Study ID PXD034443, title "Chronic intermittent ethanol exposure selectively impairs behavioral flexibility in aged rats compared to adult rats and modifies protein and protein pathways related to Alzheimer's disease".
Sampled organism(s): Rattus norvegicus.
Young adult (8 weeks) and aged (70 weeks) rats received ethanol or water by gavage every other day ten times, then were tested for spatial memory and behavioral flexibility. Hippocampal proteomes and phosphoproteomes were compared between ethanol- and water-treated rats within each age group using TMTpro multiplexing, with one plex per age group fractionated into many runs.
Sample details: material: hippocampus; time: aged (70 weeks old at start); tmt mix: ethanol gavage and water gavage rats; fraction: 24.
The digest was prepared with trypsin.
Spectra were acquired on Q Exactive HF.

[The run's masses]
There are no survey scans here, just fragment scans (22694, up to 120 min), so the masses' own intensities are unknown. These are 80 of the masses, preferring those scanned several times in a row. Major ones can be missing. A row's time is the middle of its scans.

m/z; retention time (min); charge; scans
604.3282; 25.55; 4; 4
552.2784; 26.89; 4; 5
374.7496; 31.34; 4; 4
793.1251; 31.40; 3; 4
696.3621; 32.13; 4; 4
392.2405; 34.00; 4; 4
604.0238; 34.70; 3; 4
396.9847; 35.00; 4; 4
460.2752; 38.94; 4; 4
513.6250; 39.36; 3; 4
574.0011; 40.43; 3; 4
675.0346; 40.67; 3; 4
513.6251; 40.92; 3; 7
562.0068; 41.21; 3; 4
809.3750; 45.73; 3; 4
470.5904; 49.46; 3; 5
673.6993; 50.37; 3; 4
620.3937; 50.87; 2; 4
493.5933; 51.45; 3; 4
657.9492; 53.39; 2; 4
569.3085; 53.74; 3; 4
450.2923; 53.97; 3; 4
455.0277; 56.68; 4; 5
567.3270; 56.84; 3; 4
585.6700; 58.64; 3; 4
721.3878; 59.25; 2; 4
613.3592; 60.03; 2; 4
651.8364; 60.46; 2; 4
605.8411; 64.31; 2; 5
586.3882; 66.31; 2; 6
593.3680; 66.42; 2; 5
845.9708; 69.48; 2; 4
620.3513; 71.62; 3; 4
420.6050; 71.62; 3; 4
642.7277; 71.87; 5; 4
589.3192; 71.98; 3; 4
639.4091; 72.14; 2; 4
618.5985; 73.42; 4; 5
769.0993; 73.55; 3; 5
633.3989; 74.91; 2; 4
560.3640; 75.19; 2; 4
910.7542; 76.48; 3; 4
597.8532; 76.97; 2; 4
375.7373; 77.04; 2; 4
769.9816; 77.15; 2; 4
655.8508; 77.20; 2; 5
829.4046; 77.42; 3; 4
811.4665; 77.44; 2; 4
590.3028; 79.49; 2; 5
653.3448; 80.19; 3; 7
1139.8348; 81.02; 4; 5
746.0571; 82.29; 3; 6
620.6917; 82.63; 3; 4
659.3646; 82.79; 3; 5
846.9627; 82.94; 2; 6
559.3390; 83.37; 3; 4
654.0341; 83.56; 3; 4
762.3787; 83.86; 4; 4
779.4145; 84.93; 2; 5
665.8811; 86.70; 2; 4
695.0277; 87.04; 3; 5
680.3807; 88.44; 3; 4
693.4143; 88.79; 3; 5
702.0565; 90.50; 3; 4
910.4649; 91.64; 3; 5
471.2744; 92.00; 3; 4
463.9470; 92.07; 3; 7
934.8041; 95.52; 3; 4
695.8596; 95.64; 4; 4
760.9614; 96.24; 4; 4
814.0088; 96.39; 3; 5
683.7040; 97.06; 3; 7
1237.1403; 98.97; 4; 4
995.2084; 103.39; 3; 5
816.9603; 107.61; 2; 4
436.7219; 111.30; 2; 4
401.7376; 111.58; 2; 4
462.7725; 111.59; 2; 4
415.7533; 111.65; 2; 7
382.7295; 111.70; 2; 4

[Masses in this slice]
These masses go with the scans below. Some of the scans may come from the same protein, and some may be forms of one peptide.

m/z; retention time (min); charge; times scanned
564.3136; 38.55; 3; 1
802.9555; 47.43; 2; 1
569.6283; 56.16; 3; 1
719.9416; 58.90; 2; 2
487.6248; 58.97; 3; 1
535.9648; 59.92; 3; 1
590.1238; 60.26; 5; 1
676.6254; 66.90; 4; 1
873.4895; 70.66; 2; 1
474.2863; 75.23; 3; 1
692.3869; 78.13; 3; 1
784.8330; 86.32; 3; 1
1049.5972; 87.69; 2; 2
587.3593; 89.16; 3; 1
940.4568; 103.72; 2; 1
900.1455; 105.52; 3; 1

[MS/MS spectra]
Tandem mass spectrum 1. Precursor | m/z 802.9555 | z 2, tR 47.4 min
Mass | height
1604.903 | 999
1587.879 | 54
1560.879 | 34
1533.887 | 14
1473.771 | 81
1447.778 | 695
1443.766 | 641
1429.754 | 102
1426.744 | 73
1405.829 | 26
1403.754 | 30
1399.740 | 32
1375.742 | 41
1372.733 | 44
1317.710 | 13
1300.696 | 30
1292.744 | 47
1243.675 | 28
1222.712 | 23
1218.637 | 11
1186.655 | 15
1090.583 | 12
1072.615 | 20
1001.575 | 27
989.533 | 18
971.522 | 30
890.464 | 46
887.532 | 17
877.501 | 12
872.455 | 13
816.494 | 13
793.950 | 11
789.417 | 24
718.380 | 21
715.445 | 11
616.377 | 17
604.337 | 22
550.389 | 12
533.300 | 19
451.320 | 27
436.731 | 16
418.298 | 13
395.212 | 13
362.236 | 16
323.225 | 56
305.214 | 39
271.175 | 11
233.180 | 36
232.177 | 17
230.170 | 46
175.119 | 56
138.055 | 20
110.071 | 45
Ranking: {"[TMTpro]-GGNANATVTQVLR": "90%"}
Source protein: Ribosome production factor 2 homolog (Rpf2, A0A8I5ZMX0)
Peak assignments: 1604.903 prec | 175.119 y1 | 890.464 b7 | 305.214 whole tag | 971.522 b8-H2O | 1243.675 y12 | 1001.575 y9 | 789.417 b6 | 604.337 b4 | 718.380 b5 | 1072.615 y10 | 533.300 b3 | 989.533 b8 | 616.377 y5 | 887.532 y8 | 362.236 b1 | 1186.655 y11 | 816.494 y7 | 872.455 b7-H2O | 1317.710 b11 | 1090.583 b9 | 271.175 y2-NH3 | 715.445 y6 | 1218.637 b10 | 793.950 prec-H2O^2

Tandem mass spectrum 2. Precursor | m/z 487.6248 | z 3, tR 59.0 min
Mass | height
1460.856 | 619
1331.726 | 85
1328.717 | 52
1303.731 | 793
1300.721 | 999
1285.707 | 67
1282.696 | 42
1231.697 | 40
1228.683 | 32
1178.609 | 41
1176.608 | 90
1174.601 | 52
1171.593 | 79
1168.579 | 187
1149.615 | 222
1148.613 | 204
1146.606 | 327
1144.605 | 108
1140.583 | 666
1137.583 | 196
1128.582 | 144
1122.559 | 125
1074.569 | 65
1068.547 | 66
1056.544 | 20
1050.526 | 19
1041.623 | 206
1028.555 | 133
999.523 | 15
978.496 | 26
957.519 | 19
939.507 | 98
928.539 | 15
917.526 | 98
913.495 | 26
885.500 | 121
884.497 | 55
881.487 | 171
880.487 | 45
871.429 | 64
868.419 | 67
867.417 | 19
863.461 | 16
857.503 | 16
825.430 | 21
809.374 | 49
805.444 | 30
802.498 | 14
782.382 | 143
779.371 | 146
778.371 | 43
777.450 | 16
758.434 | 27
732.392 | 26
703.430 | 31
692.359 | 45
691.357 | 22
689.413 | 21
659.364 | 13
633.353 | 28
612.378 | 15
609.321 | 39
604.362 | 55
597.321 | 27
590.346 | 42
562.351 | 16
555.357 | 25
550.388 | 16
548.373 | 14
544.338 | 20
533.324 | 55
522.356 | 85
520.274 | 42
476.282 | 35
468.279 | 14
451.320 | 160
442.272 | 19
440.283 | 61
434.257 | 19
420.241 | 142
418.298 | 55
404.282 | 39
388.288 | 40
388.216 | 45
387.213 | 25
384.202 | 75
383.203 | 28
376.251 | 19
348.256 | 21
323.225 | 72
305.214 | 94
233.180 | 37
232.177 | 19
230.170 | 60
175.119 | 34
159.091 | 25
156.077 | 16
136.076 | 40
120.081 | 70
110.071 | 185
Ranking: {"[TMTpro]-DLAVVDAK[TMTpro] with a sodium ion in place of a proton (+21.982 Da); the site is not settled": "40%"}
Source protein: Exocyst complex component 1 (Exoc1, A0A8I5ZLJ5), if the peptide is right
Peak assignments: 1460.856 prec | 1041.623 y7 | 451.320 y1 | 420.241 b1 | 939.507 b6 | 305.214 whole tag | 522.356 y2 | 533.324 b2 | 604.362 b3 | 703.430 b4 | 758.434 y4 | 857.503 y5 | 928.539 y6 | 802.498 b5 | 659.364 y3

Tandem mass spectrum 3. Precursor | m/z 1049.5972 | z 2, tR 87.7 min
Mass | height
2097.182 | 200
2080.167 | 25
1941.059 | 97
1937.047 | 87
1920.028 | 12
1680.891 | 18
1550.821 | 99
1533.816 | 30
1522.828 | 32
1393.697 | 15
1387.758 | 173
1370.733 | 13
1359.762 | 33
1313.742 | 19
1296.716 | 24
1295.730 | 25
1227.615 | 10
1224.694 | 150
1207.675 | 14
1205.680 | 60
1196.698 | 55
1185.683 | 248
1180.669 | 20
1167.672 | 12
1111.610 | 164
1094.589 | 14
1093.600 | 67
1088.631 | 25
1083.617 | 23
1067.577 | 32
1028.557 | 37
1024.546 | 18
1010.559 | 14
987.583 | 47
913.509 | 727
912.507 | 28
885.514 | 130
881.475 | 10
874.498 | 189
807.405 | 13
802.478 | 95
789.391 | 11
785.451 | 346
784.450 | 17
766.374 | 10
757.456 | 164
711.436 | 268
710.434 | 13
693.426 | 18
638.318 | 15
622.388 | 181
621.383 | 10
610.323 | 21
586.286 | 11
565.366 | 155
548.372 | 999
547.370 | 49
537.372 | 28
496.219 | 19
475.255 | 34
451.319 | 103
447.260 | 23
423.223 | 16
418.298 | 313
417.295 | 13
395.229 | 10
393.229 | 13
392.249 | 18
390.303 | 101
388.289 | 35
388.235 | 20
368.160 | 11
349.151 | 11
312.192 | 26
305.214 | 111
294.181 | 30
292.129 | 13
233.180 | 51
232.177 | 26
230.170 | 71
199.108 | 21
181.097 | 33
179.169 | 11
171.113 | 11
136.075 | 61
Ranking: {"[TMTpro]-LFGYQPTIYYPK[TMTpro]": "99%"}
Source protein: NAD(P)H-hydrate epimerase (Naxe, B0BNM1)
Peak assignments: 548.372 y2 | 913.509 b5 | 785.451 b4 | 418.298 b1 | 711.436 y3 | 1185.683 y7 | 874.498 y4 | 622.388 b3 | 1387.758 b9 | 1111.610 b7 | 757.456 a4 | 565.366 b2 | 1224.694 b8 | 885.514 a5 | 305.214 whole tag | 451.319 y1 | 390.303 a1 | 1550.821 b10 | 1093.600 b7-H2O | 136.075 immonium Y | 1196.698 a8 | 987.583 y5 | 475.255 internal-PTIY | 181.097 internal-PT-H2O | 1359.762 a9 | 1522.828 a10 | 294.181 internal-PTI-H2O | 1533.816 y10 | 537.372 a2 | 312.192 internal-PTI | 1088.631 y6 | 1295.730 y8-H2O | 1296.716 y8-NH3 | 1083.617 a7 | 199.108 internal-PT | 1313.742 y8 | 496.219 internal-FGYQ | 1680.891 y11 | 693.426 y3-H2O | 638.318 internal-PTIYY | 1010.559 b6 | 1094.589 b7-NH3 | 1207.675 b8-NH3 | 292.129 internal-YQ | 1370.733 b9-NH3 | 1167.672 y7-H2O | 349.151 internal-GYQ | 368.160 internal-FGY | 171.113 internal-PT-CO

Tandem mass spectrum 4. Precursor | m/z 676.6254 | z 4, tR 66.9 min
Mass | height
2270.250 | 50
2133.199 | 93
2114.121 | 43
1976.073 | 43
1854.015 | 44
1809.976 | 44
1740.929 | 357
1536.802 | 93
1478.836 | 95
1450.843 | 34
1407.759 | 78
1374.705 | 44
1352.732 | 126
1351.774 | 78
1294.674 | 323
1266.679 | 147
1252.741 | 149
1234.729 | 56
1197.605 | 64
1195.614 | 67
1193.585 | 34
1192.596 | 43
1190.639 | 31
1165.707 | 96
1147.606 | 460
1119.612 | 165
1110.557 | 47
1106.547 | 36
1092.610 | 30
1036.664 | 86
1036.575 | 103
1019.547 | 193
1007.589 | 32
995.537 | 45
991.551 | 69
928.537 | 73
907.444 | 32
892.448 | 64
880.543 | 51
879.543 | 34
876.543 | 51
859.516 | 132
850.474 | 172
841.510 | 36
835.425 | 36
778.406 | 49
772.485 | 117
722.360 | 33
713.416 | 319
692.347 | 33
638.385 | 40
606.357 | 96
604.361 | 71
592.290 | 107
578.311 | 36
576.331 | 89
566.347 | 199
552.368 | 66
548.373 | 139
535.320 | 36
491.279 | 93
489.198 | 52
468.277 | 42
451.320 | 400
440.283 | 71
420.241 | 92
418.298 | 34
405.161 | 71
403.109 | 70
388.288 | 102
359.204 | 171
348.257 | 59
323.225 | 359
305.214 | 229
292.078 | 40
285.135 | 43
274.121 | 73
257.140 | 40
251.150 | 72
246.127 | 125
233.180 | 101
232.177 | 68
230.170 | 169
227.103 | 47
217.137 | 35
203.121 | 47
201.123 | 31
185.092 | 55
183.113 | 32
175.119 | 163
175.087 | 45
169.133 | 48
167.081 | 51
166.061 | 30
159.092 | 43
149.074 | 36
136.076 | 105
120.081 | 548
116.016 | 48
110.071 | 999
Ranking: {"[TMTpro]-DAIK[TMTpro]ESPEFDLHFDK[TMTpro]": "99%"}
Source protein: Exocyst complex component 1 (Exoc1, A0A8I5ZLJ5)
Peak assignments: 110.071 immonium H | 120.081 immonium F | 451.320 y1 | 1740.929 b10 | 713.416 y3 | 305.214 whole tag | 566.347 y2 | 850.474 y4 | 1252.741 b6 | 1165.707 b5 | 1478.836 b8 | 491.279 b2 | 420.241 b1 | 1036.664 b4 | 604.361 b3 | 1234.729 b6-H2O | 489.198 internal-PEFD | 1854.015 b11 | 1450.843 a8

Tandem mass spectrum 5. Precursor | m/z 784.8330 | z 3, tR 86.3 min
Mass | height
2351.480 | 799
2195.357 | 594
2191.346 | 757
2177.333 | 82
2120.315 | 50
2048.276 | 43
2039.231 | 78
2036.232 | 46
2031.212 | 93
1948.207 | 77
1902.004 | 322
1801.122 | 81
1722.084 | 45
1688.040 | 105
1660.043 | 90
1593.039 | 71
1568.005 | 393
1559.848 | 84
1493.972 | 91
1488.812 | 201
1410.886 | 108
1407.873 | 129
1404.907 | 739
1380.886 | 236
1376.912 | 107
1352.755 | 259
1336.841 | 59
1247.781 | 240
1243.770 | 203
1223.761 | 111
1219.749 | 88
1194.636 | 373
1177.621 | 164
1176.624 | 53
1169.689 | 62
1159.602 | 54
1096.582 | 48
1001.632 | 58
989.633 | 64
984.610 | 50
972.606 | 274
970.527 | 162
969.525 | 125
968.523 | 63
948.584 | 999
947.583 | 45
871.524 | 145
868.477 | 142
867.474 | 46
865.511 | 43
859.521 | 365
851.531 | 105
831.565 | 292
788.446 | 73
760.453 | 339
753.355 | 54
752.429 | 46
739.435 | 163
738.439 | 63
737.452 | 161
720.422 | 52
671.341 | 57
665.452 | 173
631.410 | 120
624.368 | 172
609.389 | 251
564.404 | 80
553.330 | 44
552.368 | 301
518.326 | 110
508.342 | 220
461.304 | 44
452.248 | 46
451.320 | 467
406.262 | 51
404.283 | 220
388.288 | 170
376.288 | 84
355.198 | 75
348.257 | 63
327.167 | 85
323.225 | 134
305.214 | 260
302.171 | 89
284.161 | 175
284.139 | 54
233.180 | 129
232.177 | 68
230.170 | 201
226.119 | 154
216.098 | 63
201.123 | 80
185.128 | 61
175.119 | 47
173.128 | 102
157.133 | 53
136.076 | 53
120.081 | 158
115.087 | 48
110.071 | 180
Ranking: {"[TMTpro]-VNLEVIK[TMTpro]PWITK[TMTpro]": "99%"}
Source protein: Serine and arginine repetitive matrix 1 (Srrm1, F7FND9)
Peak assignments: 948.584 y5 | 1404.907 b7 | 451.320 y1 | 859.521 b5 | 760.453 b4 | 552.368 y2 | 972.606 b6 | 305.214 whole tag | 1380.886 y6 | 404.283 b1 | 665.452 y3 | 631.410 b3 | 518.326 b2 | 1376.912 a7 | 851.531 y4 | 1688.040 b9 | 1493.972 y7 | 1660.043 a9 | 376.288 a1 | 1801.122 b10 | 1593.039 y8 | 1722.084 y9

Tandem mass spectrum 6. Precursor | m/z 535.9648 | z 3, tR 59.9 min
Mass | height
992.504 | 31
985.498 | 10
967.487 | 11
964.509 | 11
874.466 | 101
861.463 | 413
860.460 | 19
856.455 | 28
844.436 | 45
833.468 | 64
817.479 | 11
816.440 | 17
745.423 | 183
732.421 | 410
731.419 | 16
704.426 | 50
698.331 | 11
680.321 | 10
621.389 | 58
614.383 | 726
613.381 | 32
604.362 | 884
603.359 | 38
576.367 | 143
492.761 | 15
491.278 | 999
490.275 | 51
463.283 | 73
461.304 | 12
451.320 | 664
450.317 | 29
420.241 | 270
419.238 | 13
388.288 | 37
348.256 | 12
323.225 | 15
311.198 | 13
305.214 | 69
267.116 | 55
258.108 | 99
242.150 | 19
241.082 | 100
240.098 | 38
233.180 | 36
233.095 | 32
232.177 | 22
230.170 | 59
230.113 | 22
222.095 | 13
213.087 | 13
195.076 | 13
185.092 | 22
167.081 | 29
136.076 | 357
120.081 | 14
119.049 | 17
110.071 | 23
Ranking: {"[TMTpro]-DALQEMYK[TMTpro]": "99%"}
Source protein: 1-acylglycerol-3-phosphate O-acyltransferase 3 (Predicted), isoform CRA_b (Agpat3, A6JK33)
Peak assignments: 491.278 b2 | 604.362 b3 | 614.383 y2 | 451.320 y1 | 861.463 b5 | 732.421 b4 | 136.076 immonium Y | 420.241 b1 | 745.423 y3 | 576.367 a3 | 874.466 y4 | 258.108 internal-QE | 463.283 a2 | 305.214 whole tag | 833.468 a5 | 704.426 a4 | 844.436 b5-NH3 | 240.098 internal-QE-H2O | 992.504 b6 | 856.455 y4-H2O | 230.113 internal-QE-CO | 242.150 internal-LQ | 492.761 y5-H2O^2 | 964.509 a6 | 985.498 y5-NH3

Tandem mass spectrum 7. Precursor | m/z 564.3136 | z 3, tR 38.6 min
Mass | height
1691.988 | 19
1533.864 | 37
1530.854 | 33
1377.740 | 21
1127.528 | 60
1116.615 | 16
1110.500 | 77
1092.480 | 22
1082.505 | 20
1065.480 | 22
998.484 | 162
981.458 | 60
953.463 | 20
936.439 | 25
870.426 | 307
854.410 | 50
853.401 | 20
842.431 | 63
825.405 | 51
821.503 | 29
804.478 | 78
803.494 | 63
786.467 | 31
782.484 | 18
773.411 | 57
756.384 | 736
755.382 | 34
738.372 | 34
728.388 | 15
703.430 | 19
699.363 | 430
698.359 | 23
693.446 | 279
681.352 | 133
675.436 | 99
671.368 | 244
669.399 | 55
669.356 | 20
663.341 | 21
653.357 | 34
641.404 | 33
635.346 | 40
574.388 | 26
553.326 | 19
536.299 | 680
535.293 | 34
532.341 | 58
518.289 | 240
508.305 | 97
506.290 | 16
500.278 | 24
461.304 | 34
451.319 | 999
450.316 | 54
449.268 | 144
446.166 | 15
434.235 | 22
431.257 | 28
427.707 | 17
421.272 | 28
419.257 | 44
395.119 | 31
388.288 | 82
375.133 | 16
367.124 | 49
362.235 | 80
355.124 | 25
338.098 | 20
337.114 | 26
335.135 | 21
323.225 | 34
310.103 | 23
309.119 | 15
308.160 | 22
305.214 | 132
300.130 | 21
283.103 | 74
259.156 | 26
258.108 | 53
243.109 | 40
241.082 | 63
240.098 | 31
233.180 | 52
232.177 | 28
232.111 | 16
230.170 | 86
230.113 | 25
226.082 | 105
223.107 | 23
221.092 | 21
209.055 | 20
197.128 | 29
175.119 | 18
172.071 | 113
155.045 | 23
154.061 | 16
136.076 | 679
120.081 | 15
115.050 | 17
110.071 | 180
Ranking: {"[TMTpro]-GSSYGNQELK[TMTpro]": "99%"}
Source protein: 1-acylglycerol-3-phosphate O-acyltransferase 3 (Predicted), isoform CRA_b (Agpat3, A6JK33)
Peak assignments: 451.319 y1 | 756.384 b5 | 536.299 b3 | 136.076 immonium Y | 699.363 b4 | 870.426 b6 | 693.446 y3 | 671.368 a4 | 518.289 b3-H2O | 998.484 b7 | 449.268 b2 | 681.352 b4-H2O | 305.214 whole tag | 172.071 internal-GN | 675.436 y3-H2O | 508.305 a3 | 362.235 b1 | 804.478 y4-NH3 | 1110.500 b8-NH3 | 842.431 a6 | 803.494 y4-H2O | 981.458 b7-NH3 | 1127.528 b8 | 258.108 internal-QE | 243.109 internal-NQ | 738.372 b5-H2O | 240.098 internal-QE-H2O | 821.503 y4 | 421.272 a2 | 431.257 b2-H2O | 230.113 internal-QE-CO | 300.130 internal-GNQ | 335.135 internal-YGN | 221.092 internal-YG | 853.401 b6-NH3 | 728.388 a5

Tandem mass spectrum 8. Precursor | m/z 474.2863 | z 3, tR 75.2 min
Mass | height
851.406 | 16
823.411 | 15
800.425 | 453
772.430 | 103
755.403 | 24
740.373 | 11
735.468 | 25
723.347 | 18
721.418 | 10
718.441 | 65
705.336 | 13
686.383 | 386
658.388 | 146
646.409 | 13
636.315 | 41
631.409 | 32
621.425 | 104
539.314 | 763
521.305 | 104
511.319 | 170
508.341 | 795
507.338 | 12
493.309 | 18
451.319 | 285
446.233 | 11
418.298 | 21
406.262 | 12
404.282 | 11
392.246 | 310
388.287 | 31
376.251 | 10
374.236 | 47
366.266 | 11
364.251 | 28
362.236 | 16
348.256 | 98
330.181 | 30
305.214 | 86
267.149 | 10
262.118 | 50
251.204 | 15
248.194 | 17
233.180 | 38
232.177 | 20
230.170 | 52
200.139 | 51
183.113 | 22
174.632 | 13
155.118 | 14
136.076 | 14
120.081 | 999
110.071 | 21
Ranking: {"[TMTpro]-SFFNLGK[TMTpro]": "99%"}
Source protein: Rho GTPase activating protein 32 (Arhgap32, A0ABK0LN08)
Peak assignments: 120.081 immonium F | 508.341 y2 | 539.314 b2 | 800.425 b4 | 686.383 b3 | 392.246 b1 | 451.319 y1 | 511.319 a2 | 658.388 a3 | 521.305 b2-H2O | 621.425 y3 | 772.430 a4 | 305.214 whole tag | 718.441 y4-NH3 | 262.118 internal-FN | 364.251 a1 | 735.468 y4

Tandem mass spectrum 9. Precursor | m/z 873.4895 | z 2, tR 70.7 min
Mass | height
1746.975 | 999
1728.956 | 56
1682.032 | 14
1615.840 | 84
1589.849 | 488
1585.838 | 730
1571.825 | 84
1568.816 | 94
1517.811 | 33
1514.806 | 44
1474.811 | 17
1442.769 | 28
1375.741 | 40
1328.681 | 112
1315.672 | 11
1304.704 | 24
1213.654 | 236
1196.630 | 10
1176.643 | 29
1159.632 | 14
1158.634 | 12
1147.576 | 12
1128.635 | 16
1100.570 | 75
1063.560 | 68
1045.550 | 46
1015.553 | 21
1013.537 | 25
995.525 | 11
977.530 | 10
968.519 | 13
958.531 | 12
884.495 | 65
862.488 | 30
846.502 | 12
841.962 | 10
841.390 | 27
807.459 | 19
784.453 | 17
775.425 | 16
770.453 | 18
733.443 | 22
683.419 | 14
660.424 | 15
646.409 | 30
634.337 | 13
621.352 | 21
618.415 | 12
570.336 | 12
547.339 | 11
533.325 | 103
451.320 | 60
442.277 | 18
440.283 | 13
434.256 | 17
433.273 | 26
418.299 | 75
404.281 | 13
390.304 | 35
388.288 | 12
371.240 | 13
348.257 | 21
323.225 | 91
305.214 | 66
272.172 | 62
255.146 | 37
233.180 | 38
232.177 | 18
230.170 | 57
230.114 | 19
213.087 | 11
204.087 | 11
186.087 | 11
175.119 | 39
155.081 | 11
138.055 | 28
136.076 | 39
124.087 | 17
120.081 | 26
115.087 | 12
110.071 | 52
Ranking: {"[TMTpro]-LDLSENSLQAVPR": "99%"}
Source protein: Slit homolog 1 protein (Slit1, O88279)
Peak assignments: 1213.654 y11 | 1328.681 y12 | 533.325 b2 | 1100.570 y10 | 418.299 b1 | 1063.560 b7 | 305.214 whole tag | 884.495 y8 | 272.172 y2 | 1045.550 b7-H2O | 1375.741 b10 | 175.119 y1 | 255.146 y2-NH3 | 390.304 a1 | 862.488 b5 | 646.409 b3 | 1176.643 b8 | 1013.537 y9 | 1304.704 b9 | 733.443 b4 | 442.277 y4 | 770.453 y7 | 1474.811 b11 | 1159.632 b8-H2O iso1 | 683.419 y6 | 371.240 y3 | 618.415 a3 | 570.336 y5 | 1158.634 b8-H2O | 995.525 y9-H2O | 1196.630 y11-NH3

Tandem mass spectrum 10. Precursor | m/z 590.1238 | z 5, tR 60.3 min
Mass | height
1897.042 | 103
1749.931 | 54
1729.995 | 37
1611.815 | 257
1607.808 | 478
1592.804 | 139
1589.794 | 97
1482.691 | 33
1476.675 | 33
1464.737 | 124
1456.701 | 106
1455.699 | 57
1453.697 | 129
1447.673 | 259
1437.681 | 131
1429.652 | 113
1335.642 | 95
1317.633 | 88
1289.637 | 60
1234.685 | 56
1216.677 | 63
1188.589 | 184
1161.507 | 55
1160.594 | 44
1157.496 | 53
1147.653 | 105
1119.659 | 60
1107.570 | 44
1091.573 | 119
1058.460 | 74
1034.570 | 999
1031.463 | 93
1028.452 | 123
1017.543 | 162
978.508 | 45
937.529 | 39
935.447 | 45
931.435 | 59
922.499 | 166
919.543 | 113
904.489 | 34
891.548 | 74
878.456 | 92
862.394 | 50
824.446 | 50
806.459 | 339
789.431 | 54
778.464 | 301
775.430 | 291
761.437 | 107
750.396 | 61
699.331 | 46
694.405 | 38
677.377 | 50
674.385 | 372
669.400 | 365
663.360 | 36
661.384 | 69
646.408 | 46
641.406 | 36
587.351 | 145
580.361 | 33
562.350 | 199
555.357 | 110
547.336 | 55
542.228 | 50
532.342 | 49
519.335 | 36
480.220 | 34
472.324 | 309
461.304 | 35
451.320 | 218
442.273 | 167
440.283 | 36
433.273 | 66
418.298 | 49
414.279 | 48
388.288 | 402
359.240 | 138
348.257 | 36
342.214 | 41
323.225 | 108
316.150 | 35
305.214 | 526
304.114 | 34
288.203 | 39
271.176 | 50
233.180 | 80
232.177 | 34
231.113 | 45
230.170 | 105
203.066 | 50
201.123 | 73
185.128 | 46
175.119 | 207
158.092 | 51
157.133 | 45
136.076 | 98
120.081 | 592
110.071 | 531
Ranking: {"[TMTpro]-HLNHLDISDDK[TMTpro]QFTSDIALR": "99%"}
Source protein: Zyg-11 family member B, cell cycle regulator (Zyg11b, F1M8P2)
Peak assignments: 1034.570 b6 | 120.081 immonium F | 110.071 immonium H | 305.214 whole tag | 674.385 y6 | 669.400 b3 | 806.459 b4 | 472.324 y4 | 778.464 a4 | 775.430 y7 | 175.119 y1 | 442.273 b1 | 922.499 y8 | 1017.543 b6-NH3 | 587.351 y5 | 359.240 y3 | 1464.737 b10 | 919.543 b5 | 555.357 b2 | 1147.653 b7 | 1897.042 b11 | 891.548 a5 | 201.123 internal-IS | 1216.677 b8-H2O | 750.396 internal-SDDK[TMTpro] | 1119.659 a7 | 1234.685 b8 | 789.431 b4-NH3 | 158.092 y1-NH3 | 271.176 y2-NH3 | 203.066 internal-SD | 414.279 a1 | 185.128 internal-IA | 157.133 internal-IA-CO | 342.214 y3-NH3 | 288.203 y2 | 641.406 a3 | 663.360 internal-DDK[TMTpro] | 316.150 internal-DIS | 904.489 y8-H2O | 304.114 internal-TSD | 480.220 internal-NHLD

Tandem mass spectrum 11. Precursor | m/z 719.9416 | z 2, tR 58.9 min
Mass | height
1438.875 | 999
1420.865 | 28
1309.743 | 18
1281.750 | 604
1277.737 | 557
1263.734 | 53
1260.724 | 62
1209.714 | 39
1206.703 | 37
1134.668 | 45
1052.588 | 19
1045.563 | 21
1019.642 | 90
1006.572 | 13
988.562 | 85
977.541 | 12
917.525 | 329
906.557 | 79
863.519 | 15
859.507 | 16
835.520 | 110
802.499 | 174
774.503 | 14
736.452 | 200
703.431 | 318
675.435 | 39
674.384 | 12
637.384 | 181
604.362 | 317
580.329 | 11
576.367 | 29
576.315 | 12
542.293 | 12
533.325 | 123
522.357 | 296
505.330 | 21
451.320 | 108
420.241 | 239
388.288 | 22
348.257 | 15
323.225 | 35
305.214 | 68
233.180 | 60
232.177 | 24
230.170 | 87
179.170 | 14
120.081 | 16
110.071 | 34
Ranking: {"[TMTpro]-DLAVVDAK[TMTpro]": "99%"}
Source protein: Exocyst complex component 1 (Exoc1, A0A8I5ZLJ5)
Peak assignments: 1438.875 prec | 917.525 b6 | 703.431 b4 | 604.362 b3 | 522.357 y2 | 420.241 b1 | 736.452 y4 | 637.384 y3 | 802.499 b5 | 533.325 b2 | 835.520 y5 | 451.320 y1 | 1019.642 y7 | 988.562 b7 | 906.557 y6 | 305.214 whole tag | 675.435 a4 | 576.367 a3 | 505.330 a2 | 774.503 a5

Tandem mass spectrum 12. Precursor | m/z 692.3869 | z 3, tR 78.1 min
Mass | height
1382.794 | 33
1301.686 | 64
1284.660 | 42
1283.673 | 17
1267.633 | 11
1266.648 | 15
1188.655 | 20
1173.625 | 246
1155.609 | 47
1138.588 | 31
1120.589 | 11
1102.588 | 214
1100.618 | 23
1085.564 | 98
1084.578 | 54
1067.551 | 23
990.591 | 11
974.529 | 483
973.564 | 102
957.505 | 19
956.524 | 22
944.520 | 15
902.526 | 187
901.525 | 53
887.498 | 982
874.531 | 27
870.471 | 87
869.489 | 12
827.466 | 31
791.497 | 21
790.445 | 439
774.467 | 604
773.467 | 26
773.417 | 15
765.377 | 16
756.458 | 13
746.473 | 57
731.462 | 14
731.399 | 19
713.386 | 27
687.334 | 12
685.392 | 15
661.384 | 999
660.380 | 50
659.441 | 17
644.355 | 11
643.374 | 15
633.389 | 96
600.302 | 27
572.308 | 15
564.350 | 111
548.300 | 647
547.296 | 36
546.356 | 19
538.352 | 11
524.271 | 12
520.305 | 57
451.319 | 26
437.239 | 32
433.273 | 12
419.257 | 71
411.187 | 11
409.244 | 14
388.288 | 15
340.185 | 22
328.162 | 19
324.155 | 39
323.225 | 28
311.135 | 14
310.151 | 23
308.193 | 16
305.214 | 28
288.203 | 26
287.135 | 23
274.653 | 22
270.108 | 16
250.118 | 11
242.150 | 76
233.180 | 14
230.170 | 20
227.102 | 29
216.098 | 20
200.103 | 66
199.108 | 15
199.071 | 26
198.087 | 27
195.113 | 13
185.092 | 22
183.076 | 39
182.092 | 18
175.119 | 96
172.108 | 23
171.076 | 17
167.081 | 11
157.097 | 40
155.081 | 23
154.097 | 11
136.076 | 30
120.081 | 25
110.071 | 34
Ranking: {"[TMTpro]-NELLQAQSPPELYLR": "99%"}
Source protein: BAG family molecular chaperone regulator 5 (Bag5, Q5QJC9)
Peak assignments: 661.384 b3 | 887.498 y7 | 548.300 b2 | 774.467 b4 | 974.529 y8 | 790.445 y6 | 1173.625 y10 | 1102.588 y9 | 902.526 b5 | 564.350 y4 | 973.564 b6 | 1085.564 y9-NH3 | 175.119 y1 | 633.389 a3 | 870.471 y7-NH3 | 242.150 internal-LQ | 419.257 b1 | 200.103 internal-QA | 1301.686 y11 | 520.305 a2 | 746.473 a4 | 1155.609 y10-H2O | 1284.660 y11-NH3 | 157.097 internal-SP-CO | 324.155 internal-PPE | 437.239 internal-PPEL | 136.076 immonium Y | 227.102 internal-PE | 305.214 whole tag | 198.087 internal-QS-H2O | 713.386 internal-PPELYL | 874.531 a5 | 600.302 internal-PPELY | 288.203 y2 | 172.108 internal-QA-CO | 287.135 internal-AQS | 340.185 internal-PEL | 185.092 internal-SP | 1188.655 b8 | 216.098 internal-QS | 957.505 y8-NH3 | 328.162 internal-QAQ | 1283.673 y11-H2O | 773.417 y6-NH3 | 643.374 b3-H2O | 199.108 internal-PE-CO | 756.458 b4-H2O | 195.113 internal-PP | 869.489 y7-H2O | 167.081 internal-SP-H2O | 411.187 internal-SPPE | 644.355 b3-NH3

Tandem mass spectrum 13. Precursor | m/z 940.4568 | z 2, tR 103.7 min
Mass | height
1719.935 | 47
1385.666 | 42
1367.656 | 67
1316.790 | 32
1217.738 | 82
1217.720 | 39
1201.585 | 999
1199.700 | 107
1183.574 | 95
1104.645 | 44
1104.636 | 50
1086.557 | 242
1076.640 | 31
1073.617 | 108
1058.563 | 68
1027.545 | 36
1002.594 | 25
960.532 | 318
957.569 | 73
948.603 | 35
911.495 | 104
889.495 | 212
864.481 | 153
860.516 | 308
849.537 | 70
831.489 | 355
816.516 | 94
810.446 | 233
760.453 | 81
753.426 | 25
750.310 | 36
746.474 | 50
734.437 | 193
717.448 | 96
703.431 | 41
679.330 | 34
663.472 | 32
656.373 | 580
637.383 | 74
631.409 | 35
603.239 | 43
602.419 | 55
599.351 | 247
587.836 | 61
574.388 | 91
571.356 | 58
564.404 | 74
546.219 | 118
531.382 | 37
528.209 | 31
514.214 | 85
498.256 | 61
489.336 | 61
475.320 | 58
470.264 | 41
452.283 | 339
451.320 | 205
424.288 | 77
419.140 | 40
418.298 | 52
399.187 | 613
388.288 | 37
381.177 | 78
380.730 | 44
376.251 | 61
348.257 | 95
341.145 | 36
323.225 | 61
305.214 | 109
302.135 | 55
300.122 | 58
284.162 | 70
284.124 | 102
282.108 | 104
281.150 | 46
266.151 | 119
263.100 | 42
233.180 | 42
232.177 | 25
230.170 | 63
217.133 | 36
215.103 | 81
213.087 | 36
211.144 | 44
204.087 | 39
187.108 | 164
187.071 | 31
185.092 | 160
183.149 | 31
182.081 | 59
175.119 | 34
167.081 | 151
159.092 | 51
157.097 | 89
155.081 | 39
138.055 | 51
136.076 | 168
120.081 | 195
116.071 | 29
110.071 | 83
Ranking: {"[TMTpro]-FFGPGEFDPSVDVY": "99%"}
Source protein: Phosphatidylinositol 5-phosphate 4-kinase type-2 beta (Pip4k2b, O88377)
Peak assignments: 1201.585 b8 | 399.187 internal-DPSV | 656.373 b3 | 452.283 b1 | 599.351 b2 | 1086.557 b7 | 810.446 b5 | 120.081 immonium F | 136.076 immonium Y | 266.151 internal-PSV-H2O | 546.219 internal-PGEFD | 305.214 whole tag | 284.124 internal-PGE | 1183.574 b8-H2O | 424.288 a1 | 284.162 internal-PSV | 1058.563 a7 | 1367.656 b10-H2O | 498.256 internal-PSVDV | 182.081 y1 | 571.356 a2 | 302.135 internal-SVD | 281.150 y2 | 1385.666 b10 | 341.145 internal-GPGE | 679.330 y6 | 753.426 b4

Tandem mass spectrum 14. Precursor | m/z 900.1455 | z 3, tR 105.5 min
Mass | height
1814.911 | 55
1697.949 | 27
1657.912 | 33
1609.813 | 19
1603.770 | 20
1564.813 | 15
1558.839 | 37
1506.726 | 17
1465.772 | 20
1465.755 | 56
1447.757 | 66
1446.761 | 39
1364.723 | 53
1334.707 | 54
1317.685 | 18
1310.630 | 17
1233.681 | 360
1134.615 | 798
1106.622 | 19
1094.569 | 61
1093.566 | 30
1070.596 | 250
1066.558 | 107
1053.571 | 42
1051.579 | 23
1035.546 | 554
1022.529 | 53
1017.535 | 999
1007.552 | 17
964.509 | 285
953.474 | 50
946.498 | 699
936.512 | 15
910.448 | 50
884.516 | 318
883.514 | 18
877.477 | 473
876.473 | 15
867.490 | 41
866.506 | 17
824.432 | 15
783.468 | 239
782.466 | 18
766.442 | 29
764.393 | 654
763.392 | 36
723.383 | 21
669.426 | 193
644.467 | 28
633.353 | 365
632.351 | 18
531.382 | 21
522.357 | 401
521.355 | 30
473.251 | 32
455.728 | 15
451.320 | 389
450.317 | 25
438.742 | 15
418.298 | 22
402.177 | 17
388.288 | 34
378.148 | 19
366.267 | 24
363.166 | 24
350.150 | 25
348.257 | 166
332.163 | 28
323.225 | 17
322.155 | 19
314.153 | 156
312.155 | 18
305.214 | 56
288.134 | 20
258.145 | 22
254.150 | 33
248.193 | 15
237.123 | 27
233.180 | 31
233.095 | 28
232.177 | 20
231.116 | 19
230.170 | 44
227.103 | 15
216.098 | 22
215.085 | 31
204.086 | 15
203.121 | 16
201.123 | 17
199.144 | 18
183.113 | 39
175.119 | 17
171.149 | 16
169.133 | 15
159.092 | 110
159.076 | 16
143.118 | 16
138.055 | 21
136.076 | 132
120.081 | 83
Ranking: {"[TMTpro]-NDVMLSAVVMTYWTNFAK[TMTpro]": "99%"}
Source protein: Neuroligin-2 (Nlgn2, Q62888) (or a close relative)
Peak assignments: 1017.535 b7-H2O | 1134.615 b8 | 946.498 b6-H2O | 764.393 b4 | 1035.546 b7 | 877.477 b5 | 522.357 y2 | 451.320 y1 | 633.353 b3 | 1233.681 b9 | 884.516 y5 | 964.509 b6 | 1070.596 y6 | 783.468 y4 | 669.426 y3 | 314.153 internal-MLS-H2O | 136.076 immonium Y | 159.092 immonium W | 120.081 immonium F | 1447.757 b11-H2O | 305.214 whole tag | 1465.755 y9 | 1814.911 b13 | 1334.707 y8 | 1364.723 b10 | 1053.571 y6-NH3 | 867.490 y5-NH3 | 183.113 internal-LS-H2O | 215.085 internal-MT-H2O | 766.442 y4-NH3 | 233.095 internal-MT | 332.163 internal-MLS | 350.150 internal-YW | 363.166 internal-TNF | 258.145 internal-SAV | 216.098 internal-TN | 1465.772 b11 | 288.134 internal-WT | 1106.622 a8 | 231.116 internal-VM | 322.155 internal-YW-CO | 199.144 internal-VV | 1317.685 y8-NH3 | 201.123 internal-LS | 402.177 internal-WTN | 866.506 y5-H2O | 1007.552 a7 | 171.149 internal-VV-CO | 203.121 internal-VM-CO | 159.076 internal-SA | 1564.813 y10 | 936.512 a6

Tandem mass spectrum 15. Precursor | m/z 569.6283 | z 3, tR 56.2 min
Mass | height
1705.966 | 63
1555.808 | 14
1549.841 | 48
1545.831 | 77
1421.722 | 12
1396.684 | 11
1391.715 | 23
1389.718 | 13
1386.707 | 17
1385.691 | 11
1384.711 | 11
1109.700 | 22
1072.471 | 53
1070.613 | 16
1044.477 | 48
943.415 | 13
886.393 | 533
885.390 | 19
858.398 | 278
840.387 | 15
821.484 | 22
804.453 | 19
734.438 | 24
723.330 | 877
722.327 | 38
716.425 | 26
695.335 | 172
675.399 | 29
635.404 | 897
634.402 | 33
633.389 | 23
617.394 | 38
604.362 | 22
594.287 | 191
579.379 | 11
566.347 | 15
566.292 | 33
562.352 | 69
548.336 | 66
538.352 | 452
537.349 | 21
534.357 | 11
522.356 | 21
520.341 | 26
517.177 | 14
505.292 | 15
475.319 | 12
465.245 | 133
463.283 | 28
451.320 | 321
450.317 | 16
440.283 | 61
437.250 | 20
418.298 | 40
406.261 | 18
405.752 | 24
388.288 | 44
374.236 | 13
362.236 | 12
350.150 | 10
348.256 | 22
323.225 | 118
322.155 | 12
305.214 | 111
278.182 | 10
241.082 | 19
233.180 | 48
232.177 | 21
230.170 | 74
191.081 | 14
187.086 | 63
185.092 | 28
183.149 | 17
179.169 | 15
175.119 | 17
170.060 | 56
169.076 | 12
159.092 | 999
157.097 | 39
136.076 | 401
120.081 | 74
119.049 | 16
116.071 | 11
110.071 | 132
Ranking: {"[TMTpro]-C[Carbamidomethyl]EEYWPSK[TMTpro]": "99%"}
Source protein: protein-tyrosine-phosphatase (Ptprj, A0A0G2JXZ9)
Peak assignments: 159.092 immonium W | 635.404 y3 | 723.330 b3 | 886.393 b4 | 538.352 y2 | 136.076 immonium Y | 451.320 y1 | 858.398 a4 | 594.287 b2 | 695.335 a3 | 465.245 b1 | 305.214 whole tag | 1072.471 b5 | 1044.477 a5 | 157.097 internal-PS-CO | 617.394 y3-H2O | 566.292 a2 | 185.092 internal-PS | 520.341 y2-H2O | 821.484 y4 | 437.250 a1 | 804.453 y4-NH3 | 322.155 internal-YW-CO | 350.150 internal-YW

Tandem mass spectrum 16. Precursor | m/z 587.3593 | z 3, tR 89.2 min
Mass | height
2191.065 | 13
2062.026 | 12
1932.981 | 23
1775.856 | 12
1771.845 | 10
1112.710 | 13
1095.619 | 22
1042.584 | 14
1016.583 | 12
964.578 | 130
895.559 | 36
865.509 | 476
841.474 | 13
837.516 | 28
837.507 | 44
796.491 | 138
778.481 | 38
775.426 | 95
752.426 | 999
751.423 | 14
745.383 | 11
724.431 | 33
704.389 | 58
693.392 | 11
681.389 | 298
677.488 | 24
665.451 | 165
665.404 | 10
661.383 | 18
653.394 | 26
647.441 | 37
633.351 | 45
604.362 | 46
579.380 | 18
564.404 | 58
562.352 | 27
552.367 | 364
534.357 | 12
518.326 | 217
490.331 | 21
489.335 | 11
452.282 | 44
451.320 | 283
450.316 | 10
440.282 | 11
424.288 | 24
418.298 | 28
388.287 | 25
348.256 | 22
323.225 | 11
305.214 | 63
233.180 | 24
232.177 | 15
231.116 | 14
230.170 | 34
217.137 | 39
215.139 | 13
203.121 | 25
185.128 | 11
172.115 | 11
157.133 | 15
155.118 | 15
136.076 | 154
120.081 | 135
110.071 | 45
Ranking: {"[TMTpro]-NVYAIVMLTK[TMTpro]": "99%"}
Source protein: protein-tyrosine-phosphatase (Ptprj, A0A0G2JXZ9)
Peak assignments: 752.426 b4 | 865.509 b5 | 552.367 y2 | 681.389 b3 | 451.320 y1 | 518.326 b2 | 665.451 y3 | 136.076 immonium Y | 796.491 y4 | 964.578 b6 | 305.214 whole tag | 778.481 y4-H2O | 647.441 y3-H2O | 895.559 y5 | 724.431 a4 | 837.516 a5 | 653.394 a3 | 203.121 internal-VM-CO | 1095.619 b7 | 490.331 a2 | 157.133 internal-AI-CO | 231.116 internal-VM | 215.139 internal-LT | 534.357 y2-H2O | 185.128 internal-AI

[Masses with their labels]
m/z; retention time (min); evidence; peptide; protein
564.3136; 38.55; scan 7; [TMTpro]-GSSYGNQELK[TMTpro]; Agpat3
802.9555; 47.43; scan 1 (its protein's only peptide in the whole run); [TMTpro]-GGNANATVTQVLR; Rpf2 (rests on one peptide)
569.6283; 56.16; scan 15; [TMTpro]-C[Carbamidomethyl]EEYWPSK[TMTpro]; Ptprj
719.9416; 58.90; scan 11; [TMTpro]-DLAVVDAK[TMTpro]; Exoc1
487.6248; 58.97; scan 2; [TMTpro]-DLAVVDAK[TMTpro] and a sodium ion in place of a proton (+21.982 Da), position not fixed by the fragments (only a guess); Exoc1, if the peptide is right
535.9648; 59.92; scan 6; [TMTpro]-DALQEMYK[TMTpro]; Agpat3
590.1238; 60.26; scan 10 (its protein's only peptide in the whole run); [TMTpro]-HLNHLDISDDK[TMTpro]QFTSDIALR; Zyg11b (rests on one peptide)
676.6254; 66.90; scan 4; [TMTpro]-DAIK[TMTpro]ESPEFDLHFDK[TMTpro]; Exoc1
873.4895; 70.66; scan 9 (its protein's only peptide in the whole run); [TMTpro]-LDLSENSLQAVPR; Slit1 (rests on one peptide)
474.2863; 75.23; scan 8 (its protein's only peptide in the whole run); [TMTpro]-SFFNLGK[TMTpro]; Arhgap32 (rests on one peptide)
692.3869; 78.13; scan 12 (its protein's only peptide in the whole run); [TMTpro]-NELLQAQSPPELYLR; Bag5 (rests on one peptide)
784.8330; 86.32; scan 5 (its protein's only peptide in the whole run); [TMTpro]-VNLEVIK[TMTpro]PWITK[TMTpro]; Srrm1 (rests on one peptide)
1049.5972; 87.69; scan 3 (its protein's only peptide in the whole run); [TMTpro]-LFGYQPTIYYPK[TMTpro]; Naxe (rests on one peptide)
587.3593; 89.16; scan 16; [TMTpro]-NVYAIVMLTK[TMTpro]; Ptprj
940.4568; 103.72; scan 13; [TMTpro]-FFGPGEFDPSVDVY; Pip4k2b
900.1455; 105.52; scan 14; [TMTpro]-NDVMLSAVVMTYWTNFAK[TMTpro]; Nlgn2 (or a close relative)

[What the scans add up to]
- Scans 4 and 11: 2 peptides of Exocyst complex component 1 (Exoc1, A0A8I5ZLJ5). These scans cover residues 74-96 of its 919 residues. Scan 2 may belong here too.
- Scans 6 and 7: 2 peptides of 1-acylglycerol-3-phosphate O-acyltransferase 3 (Predicted), isoform CRA_b (Agpat3, A6JK33). These scans cover residues 282-289 and 364-373 of its 376 residues.
- Scans 15 and 16: 2 peptides of protein-tyrosine-phosphatase (Ptprj, A0A0G2JXZ9). These scans cover residues 1147-1156 and 1165-1172 of its 1353 residues.